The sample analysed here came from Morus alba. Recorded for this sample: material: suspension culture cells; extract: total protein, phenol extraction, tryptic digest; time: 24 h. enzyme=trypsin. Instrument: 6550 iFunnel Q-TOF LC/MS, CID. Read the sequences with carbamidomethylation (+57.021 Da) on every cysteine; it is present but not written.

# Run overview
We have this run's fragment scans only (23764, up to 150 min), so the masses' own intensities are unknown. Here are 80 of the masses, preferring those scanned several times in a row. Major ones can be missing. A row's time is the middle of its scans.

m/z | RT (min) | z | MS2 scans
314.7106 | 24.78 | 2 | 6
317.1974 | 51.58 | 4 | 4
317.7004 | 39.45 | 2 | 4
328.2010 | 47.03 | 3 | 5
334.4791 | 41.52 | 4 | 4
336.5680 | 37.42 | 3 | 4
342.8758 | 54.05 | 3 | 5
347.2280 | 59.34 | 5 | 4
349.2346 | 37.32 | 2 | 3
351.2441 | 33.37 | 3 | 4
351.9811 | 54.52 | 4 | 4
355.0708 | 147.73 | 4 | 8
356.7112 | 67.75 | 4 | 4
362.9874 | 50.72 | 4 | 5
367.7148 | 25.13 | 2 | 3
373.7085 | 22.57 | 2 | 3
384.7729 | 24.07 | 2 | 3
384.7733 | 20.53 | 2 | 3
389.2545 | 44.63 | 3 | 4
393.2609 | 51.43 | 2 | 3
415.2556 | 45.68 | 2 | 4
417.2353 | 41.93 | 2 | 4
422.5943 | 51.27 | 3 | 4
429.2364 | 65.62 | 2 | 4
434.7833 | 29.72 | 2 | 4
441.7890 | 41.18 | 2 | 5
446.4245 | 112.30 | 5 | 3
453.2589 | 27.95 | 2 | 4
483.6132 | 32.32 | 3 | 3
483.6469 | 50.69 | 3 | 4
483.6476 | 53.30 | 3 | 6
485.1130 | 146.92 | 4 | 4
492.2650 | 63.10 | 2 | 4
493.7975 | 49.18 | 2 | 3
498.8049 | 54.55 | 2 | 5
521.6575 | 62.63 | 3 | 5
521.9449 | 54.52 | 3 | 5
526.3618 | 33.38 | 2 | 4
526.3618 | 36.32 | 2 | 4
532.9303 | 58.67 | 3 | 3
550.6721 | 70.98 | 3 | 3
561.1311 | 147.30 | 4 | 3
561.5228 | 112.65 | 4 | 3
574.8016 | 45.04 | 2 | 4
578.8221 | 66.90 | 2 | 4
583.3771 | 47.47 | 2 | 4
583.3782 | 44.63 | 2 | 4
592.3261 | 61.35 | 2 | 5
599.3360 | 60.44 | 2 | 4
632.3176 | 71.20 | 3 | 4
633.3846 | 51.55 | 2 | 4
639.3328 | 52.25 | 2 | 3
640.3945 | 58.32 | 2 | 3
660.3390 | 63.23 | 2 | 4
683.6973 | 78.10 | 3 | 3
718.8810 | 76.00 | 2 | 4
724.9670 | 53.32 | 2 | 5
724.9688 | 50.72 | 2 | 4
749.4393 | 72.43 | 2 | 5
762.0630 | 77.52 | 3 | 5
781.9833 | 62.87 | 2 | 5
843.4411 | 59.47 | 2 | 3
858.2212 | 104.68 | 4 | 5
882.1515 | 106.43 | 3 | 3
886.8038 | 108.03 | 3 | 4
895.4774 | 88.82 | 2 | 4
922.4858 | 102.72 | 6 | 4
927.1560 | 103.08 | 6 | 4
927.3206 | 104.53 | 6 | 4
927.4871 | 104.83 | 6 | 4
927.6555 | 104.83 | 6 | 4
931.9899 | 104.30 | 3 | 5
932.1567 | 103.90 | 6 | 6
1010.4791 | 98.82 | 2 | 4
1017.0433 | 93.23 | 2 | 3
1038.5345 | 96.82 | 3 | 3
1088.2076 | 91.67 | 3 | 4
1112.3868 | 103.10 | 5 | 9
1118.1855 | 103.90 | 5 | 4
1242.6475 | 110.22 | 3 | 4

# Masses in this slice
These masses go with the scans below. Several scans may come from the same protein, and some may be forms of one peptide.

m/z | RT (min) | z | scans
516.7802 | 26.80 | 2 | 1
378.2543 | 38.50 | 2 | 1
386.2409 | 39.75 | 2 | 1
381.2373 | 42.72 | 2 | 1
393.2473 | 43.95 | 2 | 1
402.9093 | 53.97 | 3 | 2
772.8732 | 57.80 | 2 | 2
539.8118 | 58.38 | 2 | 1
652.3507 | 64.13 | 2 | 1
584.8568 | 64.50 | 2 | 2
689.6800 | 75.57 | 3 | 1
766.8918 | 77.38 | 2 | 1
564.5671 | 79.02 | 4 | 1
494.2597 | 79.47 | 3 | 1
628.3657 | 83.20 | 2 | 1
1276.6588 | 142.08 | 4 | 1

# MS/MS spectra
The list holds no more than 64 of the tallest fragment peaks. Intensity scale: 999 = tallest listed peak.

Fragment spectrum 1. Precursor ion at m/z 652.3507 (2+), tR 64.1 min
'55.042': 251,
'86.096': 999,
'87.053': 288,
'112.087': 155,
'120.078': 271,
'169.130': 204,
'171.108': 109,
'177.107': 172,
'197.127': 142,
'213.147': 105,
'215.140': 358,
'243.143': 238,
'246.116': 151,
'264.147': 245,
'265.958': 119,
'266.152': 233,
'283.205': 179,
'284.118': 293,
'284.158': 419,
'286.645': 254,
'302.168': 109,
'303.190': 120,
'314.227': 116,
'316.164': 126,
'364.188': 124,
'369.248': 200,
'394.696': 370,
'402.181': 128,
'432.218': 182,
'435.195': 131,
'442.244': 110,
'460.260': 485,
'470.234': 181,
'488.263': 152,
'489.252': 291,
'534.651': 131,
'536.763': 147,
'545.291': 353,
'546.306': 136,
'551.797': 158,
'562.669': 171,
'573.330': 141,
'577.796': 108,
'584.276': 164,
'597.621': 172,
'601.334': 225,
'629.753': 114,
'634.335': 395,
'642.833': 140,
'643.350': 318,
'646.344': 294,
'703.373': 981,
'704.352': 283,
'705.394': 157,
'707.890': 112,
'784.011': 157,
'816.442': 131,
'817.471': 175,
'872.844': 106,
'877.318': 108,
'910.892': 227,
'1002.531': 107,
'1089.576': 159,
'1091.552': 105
Ions assigned:
432.218 y3+ +EQR
646.344 y5+ +TL
703.373 y6+ +G
816.442 y7+ +I
1002.531 y8+ +W
1089.576 y9+ +S
545.291 y9++
215.140 b2+ +LT
302.168 b3+ +S
601.334 b5+ +WI
197.127 b2-H2O+
284.158 b3-H2O+
470.234 b4-H2O+
643.350 prec-H2O++
86.096 L/I immonium
112.087 R-NH3 immonium
Call: LTSWIGTLEQR
Assignment confidence: probable
Also possible: none in contention
Protein: Altered inheritance of mitochondria protein 32 (L484_020571, W9SPZ8, Morus notabilis)

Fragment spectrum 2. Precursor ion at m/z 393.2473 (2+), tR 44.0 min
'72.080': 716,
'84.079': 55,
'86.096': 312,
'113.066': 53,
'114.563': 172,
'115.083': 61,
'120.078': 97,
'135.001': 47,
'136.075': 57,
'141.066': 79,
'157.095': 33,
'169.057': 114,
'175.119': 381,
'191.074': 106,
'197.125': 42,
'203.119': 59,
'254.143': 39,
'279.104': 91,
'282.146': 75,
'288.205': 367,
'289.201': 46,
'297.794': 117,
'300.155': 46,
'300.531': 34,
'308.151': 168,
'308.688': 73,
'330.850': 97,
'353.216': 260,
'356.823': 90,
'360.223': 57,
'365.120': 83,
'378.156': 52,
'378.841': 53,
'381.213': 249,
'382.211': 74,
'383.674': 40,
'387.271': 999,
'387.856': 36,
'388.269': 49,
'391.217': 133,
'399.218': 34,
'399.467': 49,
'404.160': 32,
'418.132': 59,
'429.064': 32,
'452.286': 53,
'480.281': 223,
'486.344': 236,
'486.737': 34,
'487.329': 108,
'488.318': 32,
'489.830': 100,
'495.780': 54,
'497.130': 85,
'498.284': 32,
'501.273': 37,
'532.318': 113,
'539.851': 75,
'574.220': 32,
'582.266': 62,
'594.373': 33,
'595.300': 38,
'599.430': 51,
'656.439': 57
Ions assigned:
175.119 y1+ +R
288.205 y2+ +L
387.271 y3+ +V
486.344 y4+ +V
599.430 y5+ +L
656.439 y6+ +G
300.155 b3+ +EGL
399.218 b4+ +V
498.284 b5+ +V
282.146 b3-H2O+
381.213 b4-H2O+
480.281 b5-H2O+
72.080 V immonium
86.096 L/I immonium
Call: EGLVVLR
Assignment confidence: secure
Also possible: none in contention
Protein: ATP synthase protein MI25 (atp4, A0A411GRY6, Morus notabilis)

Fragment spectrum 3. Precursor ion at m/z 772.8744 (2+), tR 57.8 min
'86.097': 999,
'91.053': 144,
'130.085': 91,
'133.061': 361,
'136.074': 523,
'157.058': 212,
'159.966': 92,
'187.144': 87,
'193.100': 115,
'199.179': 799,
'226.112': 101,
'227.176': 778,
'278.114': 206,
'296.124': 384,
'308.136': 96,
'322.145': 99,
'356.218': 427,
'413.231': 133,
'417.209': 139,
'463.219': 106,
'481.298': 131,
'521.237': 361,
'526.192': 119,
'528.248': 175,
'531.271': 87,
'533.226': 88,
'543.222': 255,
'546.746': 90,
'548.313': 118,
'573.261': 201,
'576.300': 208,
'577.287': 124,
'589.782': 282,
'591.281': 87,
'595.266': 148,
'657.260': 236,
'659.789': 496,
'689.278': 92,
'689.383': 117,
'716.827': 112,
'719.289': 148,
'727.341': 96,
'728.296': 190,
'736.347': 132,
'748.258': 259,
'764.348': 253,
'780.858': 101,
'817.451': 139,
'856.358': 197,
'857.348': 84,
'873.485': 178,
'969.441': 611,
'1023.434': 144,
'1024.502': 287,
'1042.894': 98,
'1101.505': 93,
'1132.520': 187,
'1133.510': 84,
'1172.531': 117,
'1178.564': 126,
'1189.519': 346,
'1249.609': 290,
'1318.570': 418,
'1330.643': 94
Ions assigned:
969.441 y8+
1132.520 y9+ +Y
1189.519 y10+ +G
595.266 y10++
1318.570 y11+ +E
659.789 y11++
227.176 b2+ +LI
356.218 b3+ +E
576.300 b5+ +GY
528.248 b9-H2O++
199.179 a2+
764.348 prec-NH3++
463.219 internal-IEGY
86.097 L/I immonium
136.074 Y immonium
Call: LIEGYEKMSPAER with a sodium ion in place of a proton (+21.982 Da) (unlocalised)
Assignment confidence: uncertain
Also possible: none in contention
Protein: Uncharacterized protein (L484_004738, W9SXQ7, Morus notabilis), if the peptide is right

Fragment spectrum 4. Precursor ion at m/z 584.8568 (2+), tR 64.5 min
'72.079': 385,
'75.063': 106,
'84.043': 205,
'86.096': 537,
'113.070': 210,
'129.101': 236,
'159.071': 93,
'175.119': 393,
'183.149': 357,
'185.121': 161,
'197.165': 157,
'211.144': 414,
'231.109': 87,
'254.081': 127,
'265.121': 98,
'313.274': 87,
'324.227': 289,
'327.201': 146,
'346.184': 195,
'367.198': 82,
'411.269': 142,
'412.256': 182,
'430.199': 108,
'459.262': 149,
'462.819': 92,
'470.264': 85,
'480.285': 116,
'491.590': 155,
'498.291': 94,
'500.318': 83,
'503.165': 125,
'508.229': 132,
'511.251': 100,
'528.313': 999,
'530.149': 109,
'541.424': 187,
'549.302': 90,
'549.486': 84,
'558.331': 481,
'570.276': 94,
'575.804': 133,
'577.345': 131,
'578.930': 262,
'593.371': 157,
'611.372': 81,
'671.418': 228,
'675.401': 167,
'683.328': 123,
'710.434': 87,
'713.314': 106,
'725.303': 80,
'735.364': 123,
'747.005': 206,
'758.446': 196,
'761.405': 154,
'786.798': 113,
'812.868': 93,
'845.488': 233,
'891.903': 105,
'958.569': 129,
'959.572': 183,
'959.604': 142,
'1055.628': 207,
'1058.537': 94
Ions assigned:
175.119 y1+ +R
346.184 y3+ +GN
459.262 y4+ +I
558.331 y5+ +V
671.418 y6+ +L
758.446 y7+ +S
845.488 y8+ +S
958.569 y9+ +L
1055.628 y10+ +P
528.313 y10++
211.144 b2+ +IP
324.227 b3+ +L
498.291 b5+ +SS
611.372 b6+ +L
710.434 b7+ +V
480.285 b5-H2O+
593.371 b6-H2O+
183.149 a2+
72.079 V immonium
86.096 L/I immonium
Call: IPLSSLVIGNR
Assignment confidence: secure
Also possible: none in contention
Protein: MaUSP1-like protein (A0A9E8MGS8, Morus alba)

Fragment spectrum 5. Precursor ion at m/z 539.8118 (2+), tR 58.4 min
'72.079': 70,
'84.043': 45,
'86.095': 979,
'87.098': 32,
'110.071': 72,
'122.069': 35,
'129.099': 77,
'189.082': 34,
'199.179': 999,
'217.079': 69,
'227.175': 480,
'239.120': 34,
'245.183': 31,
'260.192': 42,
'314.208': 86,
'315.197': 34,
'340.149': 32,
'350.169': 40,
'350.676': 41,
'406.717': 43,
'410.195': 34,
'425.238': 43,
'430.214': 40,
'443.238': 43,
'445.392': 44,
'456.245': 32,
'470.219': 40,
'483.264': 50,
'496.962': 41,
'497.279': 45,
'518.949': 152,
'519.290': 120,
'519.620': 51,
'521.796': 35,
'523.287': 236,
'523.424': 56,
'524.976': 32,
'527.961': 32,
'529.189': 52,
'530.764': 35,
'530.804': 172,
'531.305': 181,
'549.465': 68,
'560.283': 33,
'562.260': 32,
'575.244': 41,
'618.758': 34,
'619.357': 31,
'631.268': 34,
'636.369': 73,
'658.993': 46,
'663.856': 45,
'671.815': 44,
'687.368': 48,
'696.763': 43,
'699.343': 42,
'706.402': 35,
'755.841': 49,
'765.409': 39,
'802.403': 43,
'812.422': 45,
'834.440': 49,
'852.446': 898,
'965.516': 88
Ions assigned:
523.287 y5+
636.369 y6+ +L
765.409 y7+ +E
852.446 y8+ +S
965.516 y9+ +L
483.264 y9++
227.175 b2+ +LL
314.208 b3+ +S
834.440 y8-H2O+
425.238 b4-H2O+
199.179 a2+
530.804 prec-H2O++
531.305 prec-NH3++
84.043 E-H2O immonium
86.095 L/I immonium
87.098 L/I immonium iso1
Call: LLSELGATFK
Assignment confidence: secure
Also possible: none in contention
Protein: Glutaredoxin (L484_020532, W9SBA6, Morus notabilis)

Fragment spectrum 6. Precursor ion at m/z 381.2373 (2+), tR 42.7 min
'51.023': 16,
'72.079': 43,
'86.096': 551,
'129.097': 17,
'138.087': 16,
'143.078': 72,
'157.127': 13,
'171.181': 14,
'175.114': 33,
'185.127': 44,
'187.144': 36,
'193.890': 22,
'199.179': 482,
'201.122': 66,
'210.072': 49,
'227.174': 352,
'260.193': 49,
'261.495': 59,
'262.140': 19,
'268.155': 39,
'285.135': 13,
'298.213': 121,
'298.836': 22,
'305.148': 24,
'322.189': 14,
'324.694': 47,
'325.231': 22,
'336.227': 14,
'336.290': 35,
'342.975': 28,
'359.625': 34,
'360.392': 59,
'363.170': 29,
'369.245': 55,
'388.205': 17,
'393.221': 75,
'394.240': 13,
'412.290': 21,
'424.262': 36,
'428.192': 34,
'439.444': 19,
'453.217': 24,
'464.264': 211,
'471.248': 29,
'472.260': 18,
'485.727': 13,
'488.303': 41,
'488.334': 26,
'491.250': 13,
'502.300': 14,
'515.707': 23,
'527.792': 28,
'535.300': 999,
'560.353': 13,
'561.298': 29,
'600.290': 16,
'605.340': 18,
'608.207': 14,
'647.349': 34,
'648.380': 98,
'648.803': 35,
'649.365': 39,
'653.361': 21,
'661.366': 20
Ions assigned:
322.189 y2+ +FR
393.221 y3+ +A
464.264 y4+ +A
535.300 y5+ +A
268.155 y5++
648.380 y6+ +L
324.694 y6++
227.174 b2+ +LL
298.213 b3+ +A
369.245 b4+ +A
199.179 a2+
185.127 internal-LA
86.096 L/I immonium
Call: LLAAAFR
Assignment confidence: probable
Also possible: none in contention
Protein: Altered inheritance of mitochondria protein 32 (L484_020571, W9SPZ8, Morus notabilis)

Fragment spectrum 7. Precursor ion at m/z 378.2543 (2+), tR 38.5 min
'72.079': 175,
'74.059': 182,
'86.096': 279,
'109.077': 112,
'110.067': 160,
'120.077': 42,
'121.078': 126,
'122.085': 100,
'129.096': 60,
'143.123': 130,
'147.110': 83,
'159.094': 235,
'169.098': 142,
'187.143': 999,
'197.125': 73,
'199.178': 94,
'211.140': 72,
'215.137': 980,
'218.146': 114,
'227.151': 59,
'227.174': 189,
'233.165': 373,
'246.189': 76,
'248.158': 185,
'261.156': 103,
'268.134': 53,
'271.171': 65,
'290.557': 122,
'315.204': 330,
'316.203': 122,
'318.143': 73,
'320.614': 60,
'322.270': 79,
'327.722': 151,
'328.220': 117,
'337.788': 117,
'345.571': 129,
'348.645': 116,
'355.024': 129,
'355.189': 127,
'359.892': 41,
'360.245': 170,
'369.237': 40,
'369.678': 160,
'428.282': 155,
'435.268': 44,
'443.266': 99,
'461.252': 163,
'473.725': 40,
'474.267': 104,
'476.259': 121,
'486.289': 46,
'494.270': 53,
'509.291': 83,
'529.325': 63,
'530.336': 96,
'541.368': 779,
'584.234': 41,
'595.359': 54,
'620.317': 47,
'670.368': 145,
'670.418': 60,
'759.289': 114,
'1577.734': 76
Ions assigned:
147.110 y1+ +K
218.146 y2+ +A
315.204 y3+ +P
428.282 y4+ +I
541.368 y5+ +I
327.722 y6++ +L
215.137 b2+ +TL
328.220 b3+ +I
197.125 b2-H2O+
74.059 a1+
187.143 a2+
199.178 internal-LI-CO
211.140 internal-IP
227.174 internal-LI
86.096 L/I immonium
Call: TLIIPAK
Assignment confidence: secure
Also possible: none in contention
Protein: LsmAD domain-containing protein (L484_013450, W9QDV1, Morus notabilis)

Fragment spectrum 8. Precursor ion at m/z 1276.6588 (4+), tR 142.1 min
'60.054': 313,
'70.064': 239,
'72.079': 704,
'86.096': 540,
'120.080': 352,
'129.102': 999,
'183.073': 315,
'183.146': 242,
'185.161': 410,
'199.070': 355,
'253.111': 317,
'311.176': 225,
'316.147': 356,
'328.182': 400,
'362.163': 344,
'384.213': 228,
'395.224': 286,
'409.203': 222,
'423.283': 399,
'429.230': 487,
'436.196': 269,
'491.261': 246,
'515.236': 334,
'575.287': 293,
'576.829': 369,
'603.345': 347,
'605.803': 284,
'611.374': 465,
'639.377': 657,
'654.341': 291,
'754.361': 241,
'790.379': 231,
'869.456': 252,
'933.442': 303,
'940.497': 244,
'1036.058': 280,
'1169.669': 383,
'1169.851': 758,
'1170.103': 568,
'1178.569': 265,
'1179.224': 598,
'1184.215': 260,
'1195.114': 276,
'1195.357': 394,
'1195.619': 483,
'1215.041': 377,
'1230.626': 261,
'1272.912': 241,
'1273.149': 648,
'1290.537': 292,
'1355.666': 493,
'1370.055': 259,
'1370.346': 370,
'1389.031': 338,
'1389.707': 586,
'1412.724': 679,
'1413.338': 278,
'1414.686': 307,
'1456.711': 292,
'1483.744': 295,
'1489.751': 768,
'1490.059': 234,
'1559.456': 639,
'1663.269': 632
Ions assigned: no ion series assigned
Call: unassigned

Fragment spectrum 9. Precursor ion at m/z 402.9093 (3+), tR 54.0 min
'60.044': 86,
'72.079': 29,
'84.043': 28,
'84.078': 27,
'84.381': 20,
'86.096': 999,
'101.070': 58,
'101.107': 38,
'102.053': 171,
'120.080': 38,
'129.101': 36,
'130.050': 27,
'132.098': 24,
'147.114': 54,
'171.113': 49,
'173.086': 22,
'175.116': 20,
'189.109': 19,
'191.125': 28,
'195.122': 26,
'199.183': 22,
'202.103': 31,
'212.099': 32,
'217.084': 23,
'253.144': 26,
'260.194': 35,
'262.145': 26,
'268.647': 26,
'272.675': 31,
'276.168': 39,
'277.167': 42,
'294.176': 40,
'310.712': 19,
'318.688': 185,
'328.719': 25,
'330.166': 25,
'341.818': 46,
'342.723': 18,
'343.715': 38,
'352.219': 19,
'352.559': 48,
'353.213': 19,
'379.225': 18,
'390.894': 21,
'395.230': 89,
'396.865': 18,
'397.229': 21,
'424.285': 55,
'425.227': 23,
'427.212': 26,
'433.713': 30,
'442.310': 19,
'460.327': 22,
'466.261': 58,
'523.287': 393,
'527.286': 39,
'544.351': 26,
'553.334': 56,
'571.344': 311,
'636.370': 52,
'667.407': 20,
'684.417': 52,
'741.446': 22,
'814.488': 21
Relative to scan 5, this peptide measures about 128.10 Da heavier. The peaks in common include scan 5's y5+ and y6+. Shifted by that mass: scan 5's b3+ to 442.310 (b4+ here).
Ions assigned:
147.114 y1+ +K
294.176 y2+ +F
395.230 y3+ +T
466.261 y4+ +A
523.287 y5+ +G
262.145 y5++
636.370 y6+ +L
318.688 y6++
442.310 b4+
571.344 b5+ +E
684.417 b6+ +L
342.723 b6++
741.446 b7+ +G
129.101 y1-H2O+
276.168 y2-H2O+
189.109 y3-H2O++
253.144 y5-H2O++
424.285 b4-H2O+
553.334 b5-H2O+
277.167 b5-H2O++
667.407 b6-NH3+
101.107 a1+
397.229 prec-NH3+++
171.113 internal-LG
330.166 internal-LSE
60.044 S immonium
84.043 E-H2O immonium
86.096 L/I immonium
102.053 E immonium
120.080 F immonium
Call: KLLSELGATFK
Assignment confidence: secure
Also possible: none in contention
Protein: Glutaredoxin (L484_020532, W9SBA6, Morus notabilis)

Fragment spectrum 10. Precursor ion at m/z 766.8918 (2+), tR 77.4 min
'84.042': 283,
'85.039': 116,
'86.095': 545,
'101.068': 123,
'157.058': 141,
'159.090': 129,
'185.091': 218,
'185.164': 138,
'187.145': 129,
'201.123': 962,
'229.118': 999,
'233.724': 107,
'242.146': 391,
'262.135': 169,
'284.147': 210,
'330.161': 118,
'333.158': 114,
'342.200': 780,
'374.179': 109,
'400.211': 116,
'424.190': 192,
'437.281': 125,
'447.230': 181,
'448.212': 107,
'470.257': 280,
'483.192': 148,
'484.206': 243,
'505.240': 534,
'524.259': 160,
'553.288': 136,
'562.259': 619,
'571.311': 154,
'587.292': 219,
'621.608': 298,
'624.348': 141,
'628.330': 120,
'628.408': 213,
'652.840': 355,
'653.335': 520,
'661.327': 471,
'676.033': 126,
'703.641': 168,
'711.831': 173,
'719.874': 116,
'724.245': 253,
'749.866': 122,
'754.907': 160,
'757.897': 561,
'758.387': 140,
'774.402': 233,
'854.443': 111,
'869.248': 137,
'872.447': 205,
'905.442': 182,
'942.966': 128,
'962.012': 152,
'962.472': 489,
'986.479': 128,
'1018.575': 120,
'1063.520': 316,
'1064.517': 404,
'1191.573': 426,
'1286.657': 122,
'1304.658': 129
Ions assigned:
262.135 y2+ +DK
448.212 y3+ +W
505.240 y4+ +G
562.259 y5+ +G
661.327 y6+ +V
774.402 y7+ +I
905.442 y8+ +M
962.472 y9+ +G
1063.520 y10+ +T
1191.573 y11+ +Q
1304.658 y12+ +L
652.840 y12++
229.118 b2+ +DI
342.200 b3+ +L
470.257 b4+ +Q
571.311 b5+ +T
628.330 b6+ +G
872.447 b8+ +MI
587.292 y11-H2O++
1286.657 y12-H2O+
553.288 b5-H2O+
854.443 b8-H2O+
201.123 a2+
757.897 prec-H2O++
758.387 prec-NH3++
86.095 L/I immonium
159.090 W immonium
1064.517 y10+ iso1
Call: DILQTGMIVGGWDK
Assignment confidence: secure
Also possible: none in contention
Protein: Proteasome subunit beta (L484_019878, W9S9W3, Morus notabilis)

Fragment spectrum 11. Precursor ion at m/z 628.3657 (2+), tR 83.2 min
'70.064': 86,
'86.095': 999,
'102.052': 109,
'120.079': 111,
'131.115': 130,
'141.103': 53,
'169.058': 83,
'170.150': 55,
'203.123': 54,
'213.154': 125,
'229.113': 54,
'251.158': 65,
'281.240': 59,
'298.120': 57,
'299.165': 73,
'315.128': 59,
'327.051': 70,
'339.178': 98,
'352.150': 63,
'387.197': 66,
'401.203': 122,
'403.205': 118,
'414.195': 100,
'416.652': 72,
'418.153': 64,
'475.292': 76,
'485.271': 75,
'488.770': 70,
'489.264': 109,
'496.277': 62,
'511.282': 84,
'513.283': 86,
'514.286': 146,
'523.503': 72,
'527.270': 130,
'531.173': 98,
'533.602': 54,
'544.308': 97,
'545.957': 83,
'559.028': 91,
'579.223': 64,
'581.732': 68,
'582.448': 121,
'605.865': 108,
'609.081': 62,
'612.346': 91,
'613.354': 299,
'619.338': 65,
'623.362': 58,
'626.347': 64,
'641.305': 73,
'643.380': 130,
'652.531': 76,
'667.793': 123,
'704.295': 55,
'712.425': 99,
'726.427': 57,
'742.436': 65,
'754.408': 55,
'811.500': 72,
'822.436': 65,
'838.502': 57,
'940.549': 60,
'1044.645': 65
Ions assigned: no ion series assigned
Call: no reliable match

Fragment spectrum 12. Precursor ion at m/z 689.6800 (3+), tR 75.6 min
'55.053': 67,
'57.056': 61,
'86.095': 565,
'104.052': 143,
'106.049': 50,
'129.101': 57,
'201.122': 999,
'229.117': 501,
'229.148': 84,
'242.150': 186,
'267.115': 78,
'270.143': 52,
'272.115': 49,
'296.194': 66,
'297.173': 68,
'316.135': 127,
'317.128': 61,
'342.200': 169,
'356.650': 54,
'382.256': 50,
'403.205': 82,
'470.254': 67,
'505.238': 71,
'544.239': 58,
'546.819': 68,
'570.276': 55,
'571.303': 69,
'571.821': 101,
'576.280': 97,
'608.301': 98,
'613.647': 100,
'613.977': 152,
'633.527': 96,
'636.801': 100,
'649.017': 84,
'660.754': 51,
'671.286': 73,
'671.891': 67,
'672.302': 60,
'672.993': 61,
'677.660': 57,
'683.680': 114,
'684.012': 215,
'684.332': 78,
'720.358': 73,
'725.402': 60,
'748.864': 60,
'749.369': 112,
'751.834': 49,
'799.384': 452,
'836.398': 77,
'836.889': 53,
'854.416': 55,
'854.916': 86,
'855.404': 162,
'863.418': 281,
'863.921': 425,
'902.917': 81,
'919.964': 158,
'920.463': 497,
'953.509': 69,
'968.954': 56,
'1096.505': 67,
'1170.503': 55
Against scan 10, the neutral mass is about 534.25 Da heavier. Shared peaks include scan 10's b2+, b3+, b4+ and b5+. Moved by the same mass, divided by the ion's charge: that scan's y5+ to 1096.505 (y10+ here), y12++ to 919.964 (y17++ here).
Ions assigned:
1096.505 y10+
720.358 y13++ +MIV
748.864 y14++ +G
799.384 y15++ +T
863.418 y16++ +Q
919.964 y17++ +L
229.117 b2+ +DI
342.200 b3+ +L
470.254 b4+ +Q
571.303 b5+ +T
129.101 y1-H2O+
854.416 y16-H2O++
854.916 y16-NH3++
953.509 b9-H2O+
749.369 b14-NH3++
201.122 a2+
683.680 prec-H2O+++
684.012 prec-NH3+++
242.150 internal-LQ
86.095 L/I immonium
104.052 M immonium
863.921 y16++ iso1
Call: DILQTGMIVGGWDKYEGGK
Assignment confidence: probable
Also possible: none in contention
Protein: Proteasome subunit beta (L484_019878, W9S9W3, Morus notabilis)

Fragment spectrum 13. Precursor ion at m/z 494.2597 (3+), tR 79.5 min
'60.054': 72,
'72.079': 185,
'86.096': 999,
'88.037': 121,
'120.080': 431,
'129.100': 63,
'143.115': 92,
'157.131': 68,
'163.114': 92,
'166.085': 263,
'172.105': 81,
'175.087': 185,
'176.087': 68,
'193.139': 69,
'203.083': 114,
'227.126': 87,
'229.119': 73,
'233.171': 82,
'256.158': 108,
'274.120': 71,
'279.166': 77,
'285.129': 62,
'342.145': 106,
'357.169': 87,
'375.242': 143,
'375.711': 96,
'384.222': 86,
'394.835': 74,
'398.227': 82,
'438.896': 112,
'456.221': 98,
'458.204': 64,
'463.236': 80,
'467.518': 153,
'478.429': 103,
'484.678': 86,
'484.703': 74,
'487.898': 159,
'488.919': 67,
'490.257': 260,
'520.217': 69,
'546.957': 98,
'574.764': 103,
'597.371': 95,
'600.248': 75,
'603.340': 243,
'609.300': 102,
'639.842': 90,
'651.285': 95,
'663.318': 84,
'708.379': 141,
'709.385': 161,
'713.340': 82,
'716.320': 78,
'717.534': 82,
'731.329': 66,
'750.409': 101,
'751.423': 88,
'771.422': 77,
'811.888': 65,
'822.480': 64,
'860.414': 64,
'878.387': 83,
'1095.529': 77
Ions assigned:
490.257 y4+
603.340 y5+ +L
750.409 y6+ +F
375.711 y6++
639.842 y12++
203.083 b2+ +AM
274.120 b3+ +A
731.329 b8+
878.387 b9+ +F
175.087 a2+
86.096 L/I immonium
120.080 F immonium
Call: AMALAGSEFLDSLR
Assignment confidence: probable
Also possible: none in contention
Protein: Uncharacterized protein (L484_001701, W9R7K2, Morus notabilis)

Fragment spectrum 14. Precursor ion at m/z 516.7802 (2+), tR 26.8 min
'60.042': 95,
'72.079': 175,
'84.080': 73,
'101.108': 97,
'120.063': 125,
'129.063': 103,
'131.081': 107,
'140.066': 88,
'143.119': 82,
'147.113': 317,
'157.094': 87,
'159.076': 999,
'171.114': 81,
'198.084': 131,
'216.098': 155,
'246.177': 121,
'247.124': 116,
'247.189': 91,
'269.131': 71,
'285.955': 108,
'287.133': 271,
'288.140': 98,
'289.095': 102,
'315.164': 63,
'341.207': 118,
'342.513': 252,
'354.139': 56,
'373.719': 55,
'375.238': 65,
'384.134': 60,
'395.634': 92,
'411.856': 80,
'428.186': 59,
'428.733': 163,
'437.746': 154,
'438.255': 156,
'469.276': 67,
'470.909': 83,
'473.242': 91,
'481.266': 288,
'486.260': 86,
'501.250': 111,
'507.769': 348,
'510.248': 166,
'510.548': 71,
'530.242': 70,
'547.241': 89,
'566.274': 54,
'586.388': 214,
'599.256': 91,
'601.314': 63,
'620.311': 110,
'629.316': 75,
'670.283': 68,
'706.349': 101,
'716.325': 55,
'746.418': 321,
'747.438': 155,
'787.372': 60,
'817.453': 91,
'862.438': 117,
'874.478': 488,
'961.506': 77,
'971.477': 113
Ions assigned:
147.113 y1+ +K
246.177 y2+ +V
586.388 y5+ +QLV
746.418 y6+ +C
373.719 y6++
817.453 y7+ +A
874.478 y8+ +G
437.746 y8++
961.506 y9+ +S
159.076 b2+ +AS
216.098 b3+ +G
287.133 b4+ +A
787.372 b8+
198.084 b3-H2O+
670.283 b7-H2O+
131.081 a2+
507.769 prec-H2O++
129.063 internal-GA
289.095 internal-CQ
501.250 internal-CQLV
72.079 V immonium
84.080 K-NH3 immonium
101.108 K immonium
Call: ASGACQLVVK
Assignment confidence: secure
Also possible: none in contention
Protein: argininosuccinate synthase (L484_002180, W9S1K2, Morus notabilis)

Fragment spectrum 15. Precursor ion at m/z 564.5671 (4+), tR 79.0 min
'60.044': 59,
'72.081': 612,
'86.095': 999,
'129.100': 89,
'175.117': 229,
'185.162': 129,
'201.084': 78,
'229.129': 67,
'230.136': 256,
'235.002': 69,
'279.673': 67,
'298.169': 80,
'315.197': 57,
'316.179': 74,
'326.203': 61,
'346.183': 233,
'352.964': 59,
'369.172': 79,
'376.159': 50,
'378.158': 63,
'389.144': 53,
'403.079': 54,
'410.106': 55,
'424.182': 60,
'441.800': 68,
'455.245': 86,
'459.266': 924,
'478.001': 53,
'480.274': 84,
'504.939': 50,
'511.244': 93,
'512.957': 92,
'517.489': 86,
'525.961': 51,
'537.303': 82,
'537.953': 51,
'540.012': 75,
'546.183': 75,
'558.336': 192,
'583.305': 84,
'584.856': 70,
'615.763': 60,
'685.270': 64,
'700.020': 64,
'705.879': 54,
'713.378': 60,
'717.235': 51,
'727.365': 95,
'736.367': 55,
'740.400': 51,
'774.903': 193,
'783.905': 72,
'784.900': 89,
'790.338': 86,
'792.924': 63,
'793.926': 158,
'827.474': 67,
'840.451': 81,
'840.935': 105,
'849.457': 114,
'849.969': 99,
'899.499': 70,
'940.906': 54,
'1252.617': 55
Compared with scan 4, this peptide measures about 1086.54 Da heavier. The peaks in common include scan 4's y1+, y3+, y4+ and y5+.
Ions assigned:
175.117 y1+ +R
346.183 y3+ +GN
459.266 y4+ +I
230.136 y4++
558.336 y5+ +V
279.673 y5++
584.856 y11++
705.879 b12++
792.924 b14++ +SS
849.457 b15++ +L
827.474 y8-H2O+
740.400 b13-H2O++
783.905 b14-H2O++
840.451 b15-H2O++
840.935 b15-NH3++
60.044 S immonium
72.081 V immonium
86.095 L/I immonium
Call: EKICEAIDKIPLSSLVIGNR
Assignment confidence: probable
Also possible: none in contention
Protein: MaUSP1-like protein (A0A9E8MGS8, Morus alba)

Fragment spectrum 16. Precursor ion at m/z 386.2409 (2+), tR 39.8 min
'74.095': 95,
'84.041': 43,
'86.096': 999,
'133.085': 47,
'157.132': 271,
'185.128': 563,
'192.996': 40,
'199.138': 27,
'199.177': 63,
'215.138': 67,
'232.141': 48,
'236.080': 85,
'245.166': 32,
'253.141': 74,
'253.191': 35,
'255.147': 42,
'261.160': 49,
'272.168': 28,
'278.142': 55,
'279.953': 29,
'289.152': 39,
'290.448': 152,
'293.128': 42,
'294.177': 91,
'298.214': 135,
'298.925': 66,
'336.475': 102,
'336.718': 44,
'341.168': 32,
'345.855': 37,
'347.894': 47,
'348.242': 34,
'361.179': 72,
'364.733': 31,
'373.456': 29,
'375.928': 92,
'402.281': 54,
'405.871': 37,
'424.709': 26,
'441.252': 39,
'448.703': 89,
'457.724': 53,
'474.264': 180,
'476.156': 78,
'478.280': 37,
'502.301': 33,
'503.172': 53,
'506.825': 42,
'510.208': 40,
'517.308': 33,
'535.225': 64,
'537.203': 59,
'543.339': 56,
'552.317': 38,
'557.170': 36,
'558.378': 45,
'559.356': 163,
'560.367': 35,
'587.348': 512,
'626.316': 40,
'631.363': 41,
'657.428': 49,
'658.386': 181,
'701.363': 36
Ions assigned:
232.141 y2+ +GR
361.179 y3+ +E
474.264 y4+ +L
587.348 y5+ +L
294.177 y5++
658.386 y6+ +A
185.128 b2+ +IA
298.214 b3+ +L
157.132 a2+
86.096 L/I immonium
Call: IALLEGR
Assignment confidence: probable
Also possible: none in contention
Protein: Interferon-induced guanylate-binding protein 2 (L484_015050, W9S799, Morus notabilis)

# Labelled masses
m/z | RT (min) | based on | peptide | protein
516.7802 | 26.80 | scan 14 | ASGACQLVVK | argininosuccinate synthase (W9S1K2)
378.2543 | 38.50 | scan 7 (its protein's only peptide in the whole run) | TLIIPAK | LsmAD domain-containing protein (W9QDV1) (rests on one peptide)
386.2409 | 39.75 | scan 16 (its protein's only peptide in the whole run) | IALLEGR | Interferon-induced guanylate-binding protein 2 (W9S799) (rests on one peptide)
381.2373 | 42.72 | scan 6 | LLAAAFR | Altered inheritance of mitochondria protein 32 (W9SPZ8)
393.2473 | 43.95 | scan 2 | EGLVVLR | atp4
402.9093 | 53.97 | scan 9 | KLLSELGATFK | Glutaredoxin (W9SBA6)
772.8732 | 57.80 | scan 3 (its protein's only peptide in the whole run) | LIEGYEKMSPAER plus a sodium ion in place of a proton (+21.982 Da), site not determined (only a guess) | Uncharacterized protein (W9SXQ7), if the peptide is right (rests on one peptide)
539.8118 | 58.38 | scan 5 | LLSELGATFK | Glutaredoxin (W9SBA6)
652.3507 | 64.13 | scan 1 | LTSWIGTLEQR | Altered inheritance of mitochondria protein 32 (W9SPZ8)
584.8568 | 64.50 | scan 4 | IPLSSLVIGNR | MaUSP1-like protein (A0A9E8MGS8)
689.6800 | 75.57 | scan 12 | DILQTGMIVGGWDKYEGGK | Proteasome subunit beta (W9S9W3)
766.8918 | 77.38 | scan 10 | DILQTGMIVGGWDK | Proteasome subunit beta (W9S9W3)
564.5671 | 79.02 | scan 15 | EKICEAIDKIPLSSLVIGNR | MaUSP1-like protein (A0A9E8MGS8)
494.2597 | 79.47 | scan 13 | AMALAGSEFLDSLR | Uncharacterized protein (W9R7K2)
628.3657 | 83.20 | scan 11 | unlabelled | -
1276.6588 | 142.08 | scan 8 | unlabelled | -

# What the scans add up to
- Scans 1 and 6: 2 peptides of Altered inheritance of mitochondria protein 32 (L484_020571, W9SPZ8, Morus notabilis). These scans cover residues 117-123 and 373-383 of its 409 residues.
- Scans 4 and 15: 2 peptides of MaUSP1-like protein (A0A9E8MGS8, Morus alba). These scans cover residues 109-128 of its 166 residues.
- Scans 5 and 9: 2 peptides of Glutaredoxin (L484_020532, W9SBA6, Morus notabilis). These scans cover residues 67-77 of its 143 residues.
- Scans 10 and 12: 2 peptides of Proteasome subunit beta (L484_019878, W9S9W3, Morus notabilis). These scans cover residues 108-126 of its 245 residues.